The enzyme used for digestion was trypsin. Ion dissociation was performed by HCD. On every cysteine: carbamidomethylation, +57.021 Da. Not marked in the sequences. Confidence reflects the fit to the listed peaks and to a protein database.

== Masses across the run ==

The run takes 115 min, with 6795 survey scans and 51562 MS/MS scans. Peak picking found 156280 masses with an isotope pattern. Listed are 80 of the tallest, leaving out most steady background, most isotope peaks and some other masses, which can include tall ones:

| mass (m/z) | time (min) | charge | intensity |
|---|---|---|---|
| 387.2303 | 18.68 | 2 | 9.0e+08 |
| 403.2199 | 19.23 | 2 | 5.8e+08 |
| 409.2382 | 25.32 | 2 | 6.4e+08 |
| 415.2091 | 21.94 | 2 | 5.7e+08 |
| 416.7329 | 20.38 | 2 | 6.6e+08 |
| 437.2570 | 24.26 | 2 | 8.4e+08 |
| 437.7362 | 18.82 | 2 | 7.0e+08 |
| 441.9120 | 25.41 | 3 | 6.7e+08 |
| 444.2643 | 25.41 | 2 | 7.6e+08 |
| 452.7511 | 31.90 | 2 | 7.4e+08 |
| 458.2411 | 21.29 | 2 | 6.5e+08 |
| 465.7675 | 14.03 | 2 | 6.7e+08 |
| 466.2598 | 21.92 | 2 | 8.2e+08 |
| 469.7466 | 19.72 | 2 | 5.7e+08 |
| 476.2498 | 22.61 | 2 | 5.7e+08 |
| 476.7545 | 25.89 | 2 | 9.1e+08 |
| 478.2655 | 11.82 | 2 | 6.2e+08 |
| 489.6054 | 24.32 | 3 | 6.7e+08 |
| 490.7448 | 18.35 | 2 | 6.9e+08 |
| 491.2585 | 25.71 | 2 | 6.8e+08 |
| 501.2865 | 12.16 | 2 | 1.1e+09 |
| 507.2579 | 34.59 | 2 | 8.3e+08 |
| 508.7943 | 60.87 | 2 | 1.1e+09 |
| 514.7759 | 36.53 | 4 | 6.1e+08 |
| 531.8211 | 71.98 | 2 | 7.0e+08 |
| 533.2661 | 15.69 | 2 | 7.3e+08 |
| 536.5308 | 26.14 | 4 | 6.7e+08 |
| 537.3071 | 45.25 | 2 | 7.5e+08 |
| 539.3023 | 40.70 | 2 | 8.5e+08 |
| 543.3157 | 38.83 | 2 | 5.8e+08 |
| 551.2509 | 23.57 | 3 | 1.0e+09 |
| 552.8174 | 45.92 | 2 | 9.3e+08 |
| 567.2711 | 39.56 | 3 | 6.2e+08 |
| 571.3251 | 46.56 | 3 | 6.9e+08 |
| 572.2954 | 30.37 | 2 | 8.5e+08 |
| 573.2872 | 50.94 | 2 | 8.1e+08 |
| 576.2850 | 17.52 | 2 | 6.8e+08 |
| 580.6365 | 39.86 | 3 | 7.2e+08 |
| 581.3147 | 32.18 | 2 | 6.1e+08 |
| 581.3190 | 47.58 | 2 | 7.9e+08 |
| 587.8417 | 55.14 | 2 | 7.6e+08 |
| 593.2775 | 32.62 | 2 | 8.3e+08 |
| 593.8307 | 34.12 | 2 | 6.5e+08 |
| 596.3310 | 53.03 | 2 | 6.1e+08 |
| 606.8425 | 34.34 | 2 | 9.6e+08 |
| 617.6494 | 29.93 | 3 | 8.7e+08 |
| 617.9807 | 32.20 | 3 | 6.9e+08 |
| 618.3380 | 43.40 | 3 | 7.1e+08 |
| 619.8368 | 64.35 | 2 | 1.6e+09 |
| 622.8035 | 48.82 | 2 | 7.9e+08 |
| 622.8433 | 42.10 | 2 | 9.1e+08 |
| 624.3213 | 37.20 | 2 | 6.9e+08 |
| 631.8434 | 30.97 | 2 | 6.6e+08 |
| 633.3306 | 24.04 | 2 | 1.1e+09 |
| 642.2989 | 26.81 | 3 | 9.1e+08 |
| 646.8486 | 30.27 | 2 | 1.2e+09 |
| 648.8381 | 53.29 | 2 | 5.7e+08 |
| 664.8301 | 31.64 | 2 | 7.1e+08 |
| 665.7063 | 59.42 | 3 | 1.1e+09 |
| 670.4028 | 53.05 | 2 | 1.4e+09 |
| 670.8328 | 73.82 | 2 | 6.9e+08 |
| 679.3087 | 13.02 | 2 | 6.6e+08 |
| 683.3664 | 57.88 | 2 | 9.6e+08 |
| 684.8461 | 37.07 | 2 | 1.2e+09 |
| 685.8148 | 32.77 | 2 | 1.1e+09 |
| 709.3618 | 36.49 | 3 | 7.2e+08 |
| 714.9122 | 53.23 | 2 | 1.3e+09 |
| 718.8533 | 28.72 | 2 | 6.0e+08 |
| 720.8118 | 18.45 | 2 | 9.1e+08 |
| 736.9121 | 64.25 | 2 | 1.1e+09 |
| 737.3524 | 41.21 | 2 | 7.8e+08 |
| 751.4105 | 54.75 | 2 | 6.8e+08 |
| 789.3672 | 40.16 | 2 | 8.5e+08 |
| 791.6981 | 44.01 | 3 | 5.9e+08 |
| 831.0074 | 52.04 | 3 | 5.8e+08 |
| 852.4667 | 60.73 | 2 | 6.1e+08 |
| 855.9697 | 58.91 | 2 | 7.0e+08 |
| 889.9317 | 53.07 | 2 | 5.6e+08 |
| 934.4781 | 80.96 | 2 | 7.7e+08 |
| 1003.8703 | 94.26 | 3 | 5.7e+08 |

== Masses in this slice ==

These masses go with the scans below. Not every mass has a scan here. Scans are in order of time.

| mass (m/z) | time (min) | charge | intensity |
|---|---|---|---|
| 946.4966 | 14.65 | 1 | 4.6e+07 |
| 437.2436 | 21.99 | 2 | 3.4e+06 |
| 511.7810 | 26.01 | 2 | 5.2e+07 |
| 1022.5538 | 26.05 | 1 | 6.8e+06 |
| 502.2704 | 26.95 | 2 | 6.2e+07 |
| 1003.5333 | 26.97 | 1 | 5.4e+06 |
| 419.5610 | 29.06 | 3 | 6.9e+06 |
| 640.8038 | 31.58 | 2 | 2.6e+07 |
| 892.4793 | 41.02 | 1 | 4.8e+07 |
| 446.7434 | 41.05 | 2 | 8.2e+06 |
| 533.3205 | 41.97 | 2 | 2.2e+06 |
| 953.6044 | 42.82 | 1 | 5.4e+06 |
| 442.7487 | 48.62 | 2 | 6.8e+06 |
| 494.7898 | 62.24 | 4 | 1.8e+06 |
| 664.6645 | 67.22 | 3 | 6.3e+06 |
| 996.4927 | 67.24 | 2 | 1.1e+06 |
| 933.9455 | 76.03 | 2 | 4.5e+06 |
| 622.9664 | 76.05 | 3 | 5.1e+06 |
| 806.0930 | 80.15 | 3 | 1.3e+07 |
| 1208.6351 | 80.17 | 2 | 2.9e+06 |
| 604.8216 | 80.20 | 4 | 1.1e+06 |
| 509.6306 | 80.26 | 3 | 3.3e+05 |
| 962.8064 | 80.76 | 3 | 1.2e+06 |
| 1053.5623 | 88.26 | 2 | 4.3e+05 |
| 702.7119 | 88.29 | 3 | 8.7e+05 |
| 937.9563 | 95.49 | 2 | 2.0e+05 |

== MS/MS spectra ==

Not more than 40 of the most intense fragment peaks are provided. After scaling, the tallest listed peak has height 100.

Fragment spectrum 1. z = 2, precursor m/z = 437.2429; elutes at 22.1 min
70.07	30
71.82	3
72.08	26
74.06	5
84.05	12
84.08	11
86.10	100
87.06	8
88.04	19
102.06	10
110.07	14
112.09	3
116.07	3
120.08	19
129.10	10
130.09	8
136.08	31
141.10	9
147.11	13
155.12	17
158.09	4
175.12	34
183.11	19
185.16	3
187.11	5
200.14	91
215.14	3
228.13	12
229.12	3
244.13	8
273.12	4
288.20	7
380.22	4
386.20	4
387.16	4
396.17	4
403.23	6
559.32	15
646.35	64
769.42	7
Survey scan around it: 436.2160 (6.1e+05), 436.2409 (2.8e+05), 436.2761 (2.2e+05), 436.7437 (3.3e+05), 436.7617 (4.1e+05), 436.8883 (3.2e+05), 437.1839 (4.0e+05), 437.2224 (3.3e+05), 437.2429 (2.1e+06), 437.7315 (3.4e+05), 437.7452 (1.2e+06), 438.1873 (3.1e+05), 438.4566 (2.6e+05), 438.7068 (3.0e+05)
Marked peaks:
175.12,y1 +R
403.23,y3 +ID
559.32,y5 +GV
646.35,y6 +S
228.13,b2 +NI
158.09,y1-NH3
273.12,y2-NH3
386.20,y3-NH3
87.06,a1
200.14,a2
229.12,int ID
244.13,int SGV
72.08,Imm-V
86.10,Imm-L/I
88.04,Imm-D
112.09,Imm-R-NH3
Peptide candidates: {"NISGVIDR": "very strong"}

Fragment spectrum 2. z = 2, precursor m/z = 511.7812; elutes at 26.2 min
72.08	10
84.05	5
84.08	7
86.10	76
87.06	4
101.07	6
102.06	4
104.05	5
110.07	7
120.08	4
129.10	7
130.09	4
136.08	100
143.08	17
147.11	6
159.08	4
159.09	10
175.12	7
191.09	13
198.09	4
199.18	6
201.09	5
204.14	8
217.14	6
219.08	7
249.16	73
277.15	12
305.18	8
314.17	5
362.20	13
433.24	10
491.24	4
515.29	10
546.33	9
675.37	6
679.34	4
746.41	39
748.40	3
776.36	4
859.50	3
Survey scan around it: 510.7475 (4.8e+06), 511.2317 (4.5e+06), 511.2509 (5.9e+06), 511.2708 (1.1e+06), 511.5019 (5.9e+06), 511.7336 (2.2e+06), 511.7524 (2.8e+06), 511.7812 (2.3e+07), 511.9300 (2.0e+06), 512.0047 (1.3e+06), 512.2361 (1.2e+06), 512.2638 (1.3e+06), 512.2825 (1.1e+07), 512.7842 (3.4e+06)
Marked peaks:
147.11,y1 +K
204.14,y2 +G
305.18,y3 +T
362.20,y4 +G
433.24,y5 +A
546.33,y6 +L
675.37,y7 +E
746.41,y8 +A
859.50,y9 +I
277.15,b2 +YI
129.10,y1-H2O
130.09,y1-NH3
249.16,a2
159.08,int GT
201.09,int AE
314.17,int IAE
84.05,Imm-E-H2O
84.08,Imm-K-NH3
86.10,Imm-L/I
102.06,Imm-E
136.08,Imm-Y
Peptide candidates: {"YIAELAGTGK": "very strong"}

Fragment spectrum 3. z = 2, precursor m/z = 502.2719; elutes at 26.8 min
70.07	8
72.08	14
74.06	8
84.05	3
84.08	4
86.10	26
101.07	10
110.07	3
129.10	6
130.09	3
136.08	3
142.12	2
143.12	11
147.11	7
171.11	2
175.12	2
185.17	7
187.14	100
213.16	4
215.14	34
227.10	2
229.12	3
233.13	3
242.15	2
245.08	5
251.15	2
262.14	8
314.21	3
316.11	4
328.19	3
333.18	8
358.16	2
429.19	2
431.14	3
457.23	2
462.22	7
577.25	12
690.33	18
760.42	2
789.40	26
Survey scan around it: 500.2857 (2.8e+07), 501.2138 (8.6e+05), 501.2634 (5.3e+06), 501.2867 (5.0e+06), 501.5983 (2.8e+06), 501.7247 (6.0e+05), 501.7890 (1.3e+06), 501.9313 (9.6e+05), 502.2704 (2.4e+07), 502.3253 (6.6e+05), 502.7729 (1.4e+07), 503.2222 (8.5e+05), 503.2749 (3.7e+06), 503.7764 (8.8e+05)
Marked peaks:
147.11,y1 +K
262.14,y2 +D
333.18,y3 +A
462.22,y4 +E
577.25,y5 +D
690.33,y6 +L
789.40,y7 +V
215.14,b2 +TL
314.21,b3 +V
129.10,y1-H2O
130.09,y1-NH3
74.06,a1
187.14,a2
185.17,int LV-CO
213.16,int LV
229.12,int LD
245.08,int DE
316.11,int DEA
328.19,int VLD
358.16,int LDE
431.14,int DEAD
457.23,int VLDE
72.08,Imm-V
84.05,Imm-E-H2O
84.08,Imm-K-NH3
86.10,Imm-L/I
Peptide candidates: {"TLVLDEADK": "very strong"}

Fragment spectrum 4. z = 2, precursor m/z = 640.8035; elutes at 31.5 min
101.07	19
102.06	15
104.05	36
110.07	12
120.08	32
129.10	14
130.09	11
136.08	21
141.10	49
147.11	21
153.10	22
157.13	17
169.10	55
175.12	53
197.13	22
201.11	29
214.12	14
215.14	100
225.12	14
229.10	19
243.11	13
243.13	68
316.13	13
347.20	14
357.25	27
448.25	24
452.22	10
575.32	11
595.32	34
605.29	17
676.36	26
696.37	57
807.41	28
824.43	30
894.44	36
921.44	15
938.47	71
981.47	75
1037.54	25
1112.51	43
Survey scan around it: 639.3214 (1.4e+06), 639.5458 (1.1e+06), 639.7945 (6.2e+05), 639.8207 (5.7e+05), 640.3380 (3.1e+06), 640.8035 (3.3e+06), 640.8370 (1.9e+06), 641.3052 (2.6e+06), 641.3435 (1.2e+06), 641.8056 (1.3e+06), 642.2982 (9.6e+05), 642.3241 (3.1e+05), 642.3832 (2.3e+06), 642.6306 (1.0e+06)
Marked peaks:
175.12,y1 +R
575.32,y5
676.36,y6 +T
807.41,y7 +M
894.44,y8 +S
981.47,y9 +S
1112.51,y10 +M
605.29,y11^2+ +P
169.10,b2 +AP
141.10,a2
316.13,int PMS
104.05,Imm-M
Peptide candidates: {"APMSSMTTAIDR": "very strong"}

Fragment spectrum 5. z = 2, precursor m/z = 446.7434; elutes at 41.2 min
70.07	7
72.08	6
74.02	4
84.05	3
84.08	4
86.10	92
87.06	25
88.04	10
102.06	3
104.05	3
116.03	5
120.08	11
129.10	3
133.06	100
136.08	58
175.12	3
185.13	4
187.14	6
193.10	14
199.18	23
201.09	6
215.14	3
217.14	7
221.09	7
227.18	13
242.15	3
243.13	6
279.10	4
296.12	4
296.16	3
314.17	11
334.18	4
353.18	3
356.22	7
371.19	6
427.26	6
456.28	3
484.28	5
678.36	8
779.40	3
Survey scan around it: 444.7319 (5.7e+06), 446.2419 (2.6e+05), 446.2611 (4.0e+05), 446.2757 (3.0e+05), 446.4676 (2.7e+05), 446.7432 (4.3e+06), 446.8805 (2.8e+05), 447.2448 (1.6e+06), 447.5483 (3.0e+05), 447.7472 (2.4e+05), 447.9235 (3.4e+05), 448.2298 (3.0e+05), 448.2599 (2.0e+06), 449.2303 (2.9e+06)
Marked peaks:
133.06,y1 +N
296.12,y2 +Y
227.18,b2 +II
356.22,b3 +E
427.26,b4 +A
116.03,y1-NH3
279.10,y2-NH3
199.18,a2
185.13,int AL
193.10,int GY-CO
201.09,int EA
215.14,int IE-CO
221.09,int GY
242.15,int ALG
243.13,int IE
296.16,int IEA-H2O
314.17,int IEA
334.18,int LGY
371.19,int EALG
84.05,Imm-E-H2O
86.10,Imm-L/I
87.06,Imm-N
102.06,Imm-E
136.08,Imm-Y
Peptide candidates: {"IIEALGYN": "very strong"}

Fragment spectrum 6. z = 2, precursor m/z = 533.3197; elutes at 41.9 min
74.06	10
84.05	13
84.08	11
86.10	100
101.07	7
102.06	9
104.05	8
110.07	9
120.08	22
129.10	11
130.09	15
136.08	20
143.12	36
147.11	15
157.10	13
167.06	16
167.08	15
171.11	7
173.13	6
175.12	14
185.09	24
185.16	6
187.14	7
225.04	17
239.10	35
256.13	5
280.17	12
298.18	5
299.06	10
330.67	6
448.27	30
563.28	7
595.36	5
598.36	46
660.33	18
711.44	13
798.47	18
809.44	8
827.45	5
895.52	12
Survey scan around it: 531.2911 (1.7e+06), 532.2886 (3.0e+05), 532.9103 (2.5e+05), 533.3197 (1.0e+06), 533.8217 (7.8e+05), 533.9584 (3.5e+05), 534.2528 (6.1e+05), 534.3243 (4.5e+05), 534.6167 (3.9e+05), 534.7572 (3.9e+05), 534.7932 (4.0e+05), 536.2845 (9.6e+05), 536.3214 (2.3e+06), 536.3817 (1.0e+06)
Marked peaks:
147.11,y1 +K
598.36,y6
711.44,y7 +L
798.47,y8 +S
895.52,y9 +P
448.27,y9^2+
171.11,b2 +GI
129.10,y1-H2O
130.09,y1-NH3
143.12,a2
157.10,int PS-CO
167.08,int PS-H2O
185.09,int PS
280.17,int IPS-H2O
298.18,int IPS
84.08,Imm-K-NH3
86.10,Imm-L/I
Peptide candidates: {"GIPSLPSGPIK": "very strong"}

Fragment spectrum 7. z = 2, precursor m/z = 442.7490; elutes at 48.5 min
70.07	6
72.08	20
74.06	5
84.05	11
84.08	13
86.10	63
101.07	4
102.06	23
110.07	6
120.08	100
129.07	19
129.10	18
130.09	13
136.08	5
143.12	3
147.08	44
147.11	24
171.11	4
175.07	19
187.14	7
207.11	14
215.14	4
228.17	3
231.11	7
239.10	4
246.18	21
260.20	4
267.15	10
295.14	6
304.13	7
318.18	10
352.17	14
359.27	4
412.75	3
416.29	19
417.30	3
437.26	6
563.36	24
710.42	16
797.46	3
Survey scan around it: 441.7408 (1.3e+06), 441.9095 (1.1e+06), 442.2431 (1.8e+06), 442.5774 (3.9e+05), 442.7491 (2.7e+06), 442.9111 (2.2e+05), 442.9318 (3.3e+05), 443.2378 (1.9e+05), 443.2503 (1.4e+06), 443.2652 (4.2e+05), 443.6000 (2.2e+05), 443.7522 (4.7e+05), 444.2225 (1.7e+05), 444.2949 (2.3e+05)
Marked peaks:
147.11,y1 +K
246.18,y2 +V
359.27,y3 +I
416.29,y4 +G
563.36,y5 +F
710.42,y6 +F
797.46,y7 +S
175.07,b2 +SS
129.10,y1-H2O
130.09,y1-NH3
228.17,y2-H2O
304.13,b3-H2O
147.08,a2
143.12,int GI-CO
171.11,int GI
267.15,int FF-CO
295.14,int FF
318.18,int FGI
352.17,int FFG
72.08,Imm-V
84.08,Imm-K-NH3
86.10,Imm-L/I
120.08,Imm-F
Peptide candidates: {"SSFFGIVK": "very strong"}

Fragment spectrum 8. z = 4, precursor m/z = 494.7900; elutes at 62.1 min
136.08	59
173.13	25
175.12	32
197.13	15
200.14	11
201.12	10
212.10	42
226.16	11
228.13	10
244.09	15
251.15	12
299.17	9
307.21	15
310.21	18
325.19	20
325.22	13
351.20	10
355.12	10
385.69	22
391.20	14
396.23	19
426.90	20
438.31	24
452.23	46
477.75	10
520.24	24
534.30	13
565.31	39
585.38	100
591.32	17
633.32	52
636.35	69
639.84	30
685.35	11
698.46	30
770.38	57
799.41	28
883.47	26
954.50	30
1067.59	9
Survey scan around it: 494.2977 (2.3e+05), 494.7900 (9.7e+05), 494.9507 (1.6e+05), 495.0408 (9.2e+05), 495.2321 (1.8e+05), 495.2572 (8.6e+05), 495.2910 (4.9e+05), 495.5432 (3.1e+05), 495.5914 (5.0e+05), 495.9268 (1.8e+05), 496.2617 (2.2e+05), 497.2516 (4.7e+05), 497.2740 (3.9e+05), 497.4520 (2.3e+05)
Marked peaks:
175.12,y1 +R
391.20,y3 +TD
520.24,y4 +E
633.32,y5 +L
770.38,y6 +H
385.69,y6^2+
883.47,y7 +I
954.50,y8 +A
477.75,y8^2+
1067.59,y9 +L
534.30,y9^2+
591.32,y10^2+ +N
639.84,y11^2+ +P
426.90,y11^3+
226.16,b2 +KP
325.22,b3 +V
438.31,b4 +L
585.38,b5 +F
698.46,b6 +I
307.21,b3-H2O
197.13,int PV
200.14,int NL-CO
212.10,int PN
228.13,int NL
251.15,int IH
299.17,int NLA
310.21,int PVL
325.19,int IPN
396.23,int PNLA
Peptide candidates: {"KPVLFIPNLAIHLETDR": "very strong"}

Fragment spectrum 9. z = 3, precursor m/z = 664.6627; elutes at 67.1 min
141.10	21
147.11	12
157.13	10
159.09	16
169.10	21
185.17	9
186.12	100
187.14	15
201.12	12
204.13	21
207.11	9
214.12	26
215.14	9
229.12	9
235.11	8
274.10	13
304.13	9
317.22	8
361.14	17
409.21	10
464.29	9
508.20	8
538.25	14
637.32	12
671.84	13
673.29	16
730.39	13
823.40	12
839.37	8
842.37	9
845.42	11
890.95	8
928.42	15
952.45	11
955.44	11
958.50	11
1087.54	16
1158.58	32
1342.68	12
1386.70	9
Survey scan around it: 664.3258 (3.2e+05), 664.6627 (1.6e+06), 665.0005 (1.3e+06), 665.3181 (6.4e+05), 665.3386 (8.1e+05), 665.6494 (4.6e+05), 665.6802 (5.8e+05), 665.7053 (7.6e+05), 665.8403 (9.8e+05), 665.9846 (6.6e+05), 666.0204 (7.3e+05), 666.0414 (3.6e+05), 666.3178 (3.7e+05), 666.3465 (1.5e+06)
Marked peaks:
147.11,y1 +K
204.13,y2 +G
317.22,y3 +I
464.29,y4 +F
730.39,y6 +HE
845.42,y7 +D
958.50,y8 +I
1087.54,y9 +E
1158.58,y10 +A
1386.70,y12 +DI
214.12,b2 +NV
186.12,a2
201.12,int DI-CO
207.11,int FS-CO
229.12,int DI
235.11,int FS
274.10,int SAD
361.14,int SSAD
Peptide candidates: {"NVFSSADIAEIDHEFIGK": "very strong"}

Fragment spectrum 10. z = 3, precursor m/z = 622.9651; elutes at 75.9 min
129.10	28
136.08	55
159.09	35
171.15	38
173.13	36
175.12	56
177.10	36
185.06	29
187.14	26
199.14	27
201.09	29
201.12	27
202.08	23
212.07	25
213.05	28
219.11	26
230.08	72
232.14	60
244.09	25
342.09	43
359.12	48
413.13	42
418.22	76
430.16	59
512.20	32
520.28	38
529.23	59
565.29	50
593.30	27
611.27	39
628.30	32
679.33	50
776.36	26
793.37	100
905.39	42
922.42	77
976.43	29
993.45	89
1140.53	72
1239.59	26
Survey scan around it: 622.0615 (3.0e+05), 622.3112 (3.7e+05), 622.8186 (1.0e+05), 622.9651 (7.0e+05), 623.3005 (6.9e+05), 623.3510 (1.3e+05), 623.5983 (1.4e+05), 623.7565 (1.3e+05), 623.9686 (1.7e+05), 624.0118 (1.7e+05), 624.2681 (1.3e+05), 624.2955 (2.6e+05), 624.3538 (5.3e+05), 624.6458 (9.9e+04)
Marked peaks:
175.12,y1 +R
232.14,y2 +G
418.22,y3 +W
565.29,y4 +F
679.33,y5 +N
793.37,y6 +N
922.42,y7 +E
993.45,y8 +A
1140.53,y9 +F
1239.59,y10 +V
230.08,b2 +DN
359.12,b3 +E
430.16,b4 +A
529.23,b5 +V
628.30,b6 +V
776.36,y6-NH3
905.39,y7-NH3
976.43,y8-NH3
212.07,b2-H2O
213.05,b2-NH3
342.09,b3-NH3
413.13,b4-NH3
512.20,b5-NH3
611.27,b6-NH3
202.08,a2
171.15,int VV-CO
199.14,int VV
201.09,int EA
219.11,int FA
244.09,int NE
159.09,Imm-W
Peptide candidates: {"DNEAVVVFAENNFWGR": "very strong"}

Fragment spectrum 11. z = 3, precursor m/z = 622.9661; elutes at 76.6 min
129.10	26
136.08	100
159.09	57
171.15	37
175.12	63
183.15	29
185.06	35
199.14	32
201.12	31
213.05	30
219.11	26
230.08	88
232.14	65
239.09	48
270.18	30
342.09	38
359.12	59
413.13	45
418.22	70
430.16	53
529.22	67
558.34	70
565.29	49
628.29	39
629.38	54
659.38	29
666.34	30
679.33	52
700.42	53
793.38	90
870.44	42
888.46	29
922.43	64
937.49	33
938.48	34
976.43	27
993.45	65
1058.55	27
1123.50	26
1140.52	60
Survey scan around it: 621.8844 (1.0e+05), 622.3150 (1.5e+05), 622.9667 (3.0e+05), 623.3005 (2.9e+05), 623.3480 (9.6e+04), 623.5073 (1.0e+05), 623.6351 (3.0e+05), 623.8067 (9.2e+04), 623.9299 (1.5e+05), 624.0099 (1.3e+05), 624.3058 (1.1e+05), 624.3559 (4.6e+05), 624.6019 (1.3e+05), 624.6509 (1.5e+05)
Same precursor as scan 10. Recurring here: that scan's y2, y3, y4, y5, y6, y7, y8 and y9.
Marked peaks:
175.12,y1 +R
232.14,y2 +G
418.22,y3 +W
565.29,y4 +F
679.33,y5 +N
793.38,y6 +N
922.43,y7 +E
993.45,y8 +A
1140.52,y9 +F
230.08,b2 +DN
359.12,b3 +E
430.16,b4 +A
529.22,b5 +V
628.29,b6 +V
976.43,y8-NH3
1123.50,y9-NH3
213.05,b2-NH3
342.09,b3-NH3
413.13,b4-NH3
171.15,int VV-CO
199.14,int VV
219.11,int FA
270.18,int AVV
159.09,Imm-W
Peptide candidates: {"DNEAVVVFAENNFWGR": "very strong"}

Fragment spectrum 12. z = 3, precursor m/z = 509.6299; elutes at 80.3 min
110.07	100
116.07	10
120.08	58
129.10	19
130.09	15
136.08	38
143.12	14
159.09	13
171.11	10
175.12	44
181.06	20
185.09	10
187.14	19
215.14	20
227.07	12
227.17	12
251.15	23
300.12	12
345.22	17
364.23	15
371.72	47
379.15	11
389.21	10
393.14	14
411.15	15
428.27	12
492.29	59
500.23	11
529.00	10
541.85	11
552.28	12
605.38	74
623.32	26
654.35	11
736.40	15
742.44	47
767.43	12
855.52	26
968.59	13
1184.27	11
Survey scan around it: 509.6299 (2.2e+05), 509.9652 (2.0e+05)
Marked peaks:
175.12,y1 +R
345.22,y3 +GL
492.29,y4 +F
605.38,y5 +L
742.44,y6 +H
371.72,y6^2+
855.52,y7 +L
428.27,y7^2+
227.07,b2-NH3
654.35,b6-H2O
767.43,b7-H2O
143.12,int GL-CO
171.11,int GL
187.14,int TL-CO
215.14,int TL
227.17,int LL
251.15,int LH
364.23,int LLH
110.07,Imm-H
120.08,Imm-F
Peptide candidates: {"QDTTLLLHLFGLR": "very strong"}

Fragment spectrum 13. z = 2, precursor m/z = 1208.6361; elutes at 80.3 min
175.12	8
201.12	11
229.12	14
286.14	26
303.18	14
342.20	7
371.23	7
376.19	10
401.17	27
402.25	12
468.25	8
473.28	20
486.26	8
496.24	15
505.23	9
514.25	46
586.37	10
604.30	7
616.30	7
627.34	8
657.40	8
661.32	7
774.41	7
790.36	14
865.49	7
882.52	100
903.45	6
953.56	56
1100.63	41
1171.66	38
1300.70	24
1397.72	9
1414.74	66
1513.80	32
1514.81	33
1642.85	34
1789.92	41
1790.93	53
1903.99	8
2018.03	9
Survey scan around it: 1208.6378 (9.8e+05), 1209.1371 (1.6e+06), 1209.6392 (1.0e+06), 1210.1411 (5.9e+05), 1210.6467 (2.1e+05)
Marked peaks:
175.12,y1 +R
303.18,y2 +Q
402.25,y3 +V
473.28,y4 +A
586.37,y5 +L
657.40,y6 +A
882.52,y8 +PQ
953.56,y9 +A
1100.63,y10 +F
1171.66,y11 +A
1300.70,y12 +E
1414.74,y13 +N
1513.80,y14 +V
1642.85,y15 +E
1789.92,y16 +F
2018.03,y18 +DI
286.14,b3 +IGD
514.25,b5 +ID
627.34,b6 +I
774.41,b7 +F
903.45,b8 +E
865.49,y8-NH3
1397.72,y13-NH3
496.24,b5-H2O
486.26,a5
201.12,int DI-CO
229.12,int DI
342.20,int IDI
376.19,int DIF
401.17,int GDID
505.23,int DIFE
1514.81,y14 13C
1790.93,y16 13C
Peptide candidates: {"IGDIDIFEVNEAFAPQALAVQR": "very strong"}

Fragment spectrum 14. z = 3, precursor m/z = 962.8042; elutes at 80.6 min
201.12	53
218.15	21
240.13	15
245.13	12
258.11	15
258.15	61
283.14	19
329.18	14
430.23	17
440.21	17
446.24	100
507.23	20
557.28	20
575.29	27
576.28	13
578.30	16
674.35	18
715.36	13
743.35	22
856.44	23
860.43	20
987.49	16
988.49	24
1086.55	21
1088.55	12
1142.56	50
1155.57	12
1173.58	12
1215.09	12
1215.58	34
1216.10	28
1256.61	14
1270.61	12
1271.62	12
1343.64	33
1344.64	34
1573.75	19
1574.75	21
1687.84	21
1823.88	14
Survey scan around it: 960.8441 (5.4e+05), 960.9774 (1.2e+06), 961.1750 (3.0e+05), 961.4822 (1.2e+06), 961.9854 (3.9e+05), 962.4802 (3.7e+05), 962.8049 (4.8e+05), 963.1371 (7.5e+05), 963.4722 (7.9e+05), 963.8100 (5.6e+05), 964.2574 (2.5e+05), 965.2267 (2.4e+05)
Marked peaks:
218.15,y2 +AK
446.24,y4 +PM
575.29,y5 +E
674.35,y6 +V
860.43,y7 +W
988.49,y8 +Q
1142.56,y10 +PG
1256.61,y11 +N
1343.64,y12 +S
1573.75,y14 +MV
1823.88,y16 +HL
1215.09,y21^2+
201.12,b2 +SL
258.15,b3 +G
329.18,b4 +A
557.28,y5-H2O
1270.61,y22-H2O^2+
240.13,b3-H2O
440.21,b5-H2O
245.13,int PF
258.11,int GAE
283.14,int PGQ
507.23,int PFFD
743.35,int PFFDVH
1344.64,y12 13C
1574.75,y14 13C
Peptide candidates: {"SLGAEPFFDVHLMVSNPGQWVEPMAK": "very strong"}

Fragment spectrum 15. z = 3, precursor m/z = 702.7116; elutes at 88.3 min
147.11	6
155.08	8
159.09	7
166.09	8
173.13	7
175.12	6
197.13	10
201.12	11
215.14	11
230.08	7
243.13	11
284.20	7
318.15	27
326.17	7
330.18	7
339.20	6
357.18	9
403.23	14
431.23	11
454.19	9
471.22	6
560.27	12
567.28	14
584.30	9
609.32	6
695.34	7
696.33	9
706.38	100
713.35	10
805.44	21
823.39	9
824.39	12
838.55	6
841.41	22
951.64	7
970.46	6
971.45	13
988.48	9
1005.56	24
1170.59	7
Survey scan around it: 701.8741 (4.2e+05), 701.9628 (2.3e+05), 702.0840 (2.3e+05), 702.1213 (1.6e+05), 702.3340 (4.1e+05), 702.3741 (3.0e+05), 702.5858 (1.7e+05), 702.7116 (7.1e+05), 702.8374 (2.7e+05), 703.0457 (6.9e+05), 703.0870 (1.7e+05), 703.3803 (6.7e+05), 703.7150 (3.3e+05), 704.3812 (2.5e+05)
Marked peaks:
147.11,y1 +K
609.32,y5
706.38,y6 +P
805.44,y7 +V
1005.56,y9 +SL
357.18,b3 +QLD
471.22,b4 +N
584.30,b5 +L
713.35,b6 +E
841.41,b7 +Q
988.48,b8 +F
454.19,b4-NH3
567.28,b5-NH3
695.34,b6-H2O
823.39,b7-H2O
824.39,b7-NH3
970.46,b8-H2O
971.45,b8-NH3
1170.59,b10-H2O
155.08,int PG
173.13,int IS-CO
197.13,int VP
201.12,int IS
215.14,int LE-CO
230.08,int DN
243.13,int LE
318.15,int PGY
431.23,int PGYI
560.27,int PGYIE
Peptide candidates: {"QLDNLEQFISLVPGYIEK": "very strong"}

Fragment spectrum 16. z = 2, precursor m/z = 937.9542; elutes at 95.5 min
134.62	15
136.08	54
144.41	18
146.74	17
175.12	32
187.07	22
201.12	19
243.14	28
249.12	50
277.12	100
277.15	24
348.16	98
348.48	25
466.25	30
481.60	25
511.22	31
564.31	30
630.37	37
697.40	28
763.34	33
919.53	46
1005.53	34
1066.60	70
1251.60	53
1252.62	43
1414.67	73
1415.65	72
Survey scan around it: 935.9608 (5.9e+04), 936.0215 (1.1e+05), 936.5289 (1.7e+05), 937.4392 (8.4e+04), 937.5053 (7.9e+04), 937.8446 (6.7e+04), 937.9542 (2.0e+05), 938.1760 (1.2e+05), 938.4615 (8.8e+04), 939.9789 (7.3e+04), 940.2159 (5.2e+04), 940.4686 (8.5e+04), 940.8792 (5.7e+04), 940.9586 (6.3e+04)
Marked peaks:
175.12,y1 +R
1005.53,y8
1251.60,y10 +MD
1414.67,y11 +Y
277.12,b2 +FE
348.16,b3 +A
249.12,a2
136.08,Imm-Y
Peptide candidates: {"FEAIYMDDFIDNLLR": "very strong"}

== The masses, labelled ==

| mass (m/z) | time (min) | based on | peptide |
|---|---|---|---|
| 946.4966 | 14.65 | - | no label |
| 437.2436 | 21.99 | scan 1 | NISGVIDR |
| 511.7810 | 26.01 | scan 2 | YIAELAGTGK |
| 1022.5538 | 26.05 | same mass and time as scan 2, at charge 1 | YIAELAGTGK |
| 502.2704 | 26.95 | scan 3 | TLVLDEADK |
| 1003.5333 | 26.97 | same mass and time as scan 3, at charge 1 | TLVLDEADK |
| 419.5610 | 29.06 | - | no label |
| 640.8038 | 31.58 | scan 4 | APMSSMTTAIDR |
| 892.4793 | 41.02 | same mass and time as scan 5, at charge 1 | IIEALGYN |
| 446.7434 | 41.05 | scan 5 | IIEALGYN |
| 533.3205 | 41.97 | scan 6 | GIPSLPSGPIK |
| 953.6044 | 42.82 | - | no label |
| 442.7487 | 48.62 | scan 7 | SSFFGIVK |
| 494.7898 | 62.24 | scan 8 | KPVLFIPNLAIHLETDR |
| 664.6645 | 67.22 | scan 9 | NVFSSADIAEIDHEFIGK |
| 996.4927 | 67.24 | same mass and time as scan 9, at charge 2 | NVFSSADIAEIDHEFIGK |
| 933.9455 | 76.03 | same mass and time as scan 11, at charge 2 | DNEAVVVFAENNFWGR |
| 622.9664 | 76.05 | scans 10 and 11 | DNEAVVVFAENNFWGR |
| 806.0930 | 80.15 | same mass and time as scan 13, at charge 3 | IGDIDIFEVNEAFAPQALAVQR |
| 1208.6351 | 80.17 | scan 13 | IGDIDIFEVNEAFAPQALAVQR |
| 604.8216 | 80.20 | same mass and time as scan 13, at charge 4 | IGDIDIFEVNEAFAPQALAVQR |
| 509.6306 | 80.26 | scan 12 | QDTTLLLHLFGLR |
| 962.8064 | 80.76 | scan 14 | SLGAEPFFDVHLMVSNPGQWVEPMAK |
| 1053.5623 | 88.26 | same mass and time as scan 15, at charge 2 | QLDNLEQFISLVPGYIEK |
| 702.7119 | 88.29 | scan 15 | QLDNLEQFISLVPGYIEK |
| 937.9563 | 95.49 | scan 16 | FEAIYMDDFIDNLLR |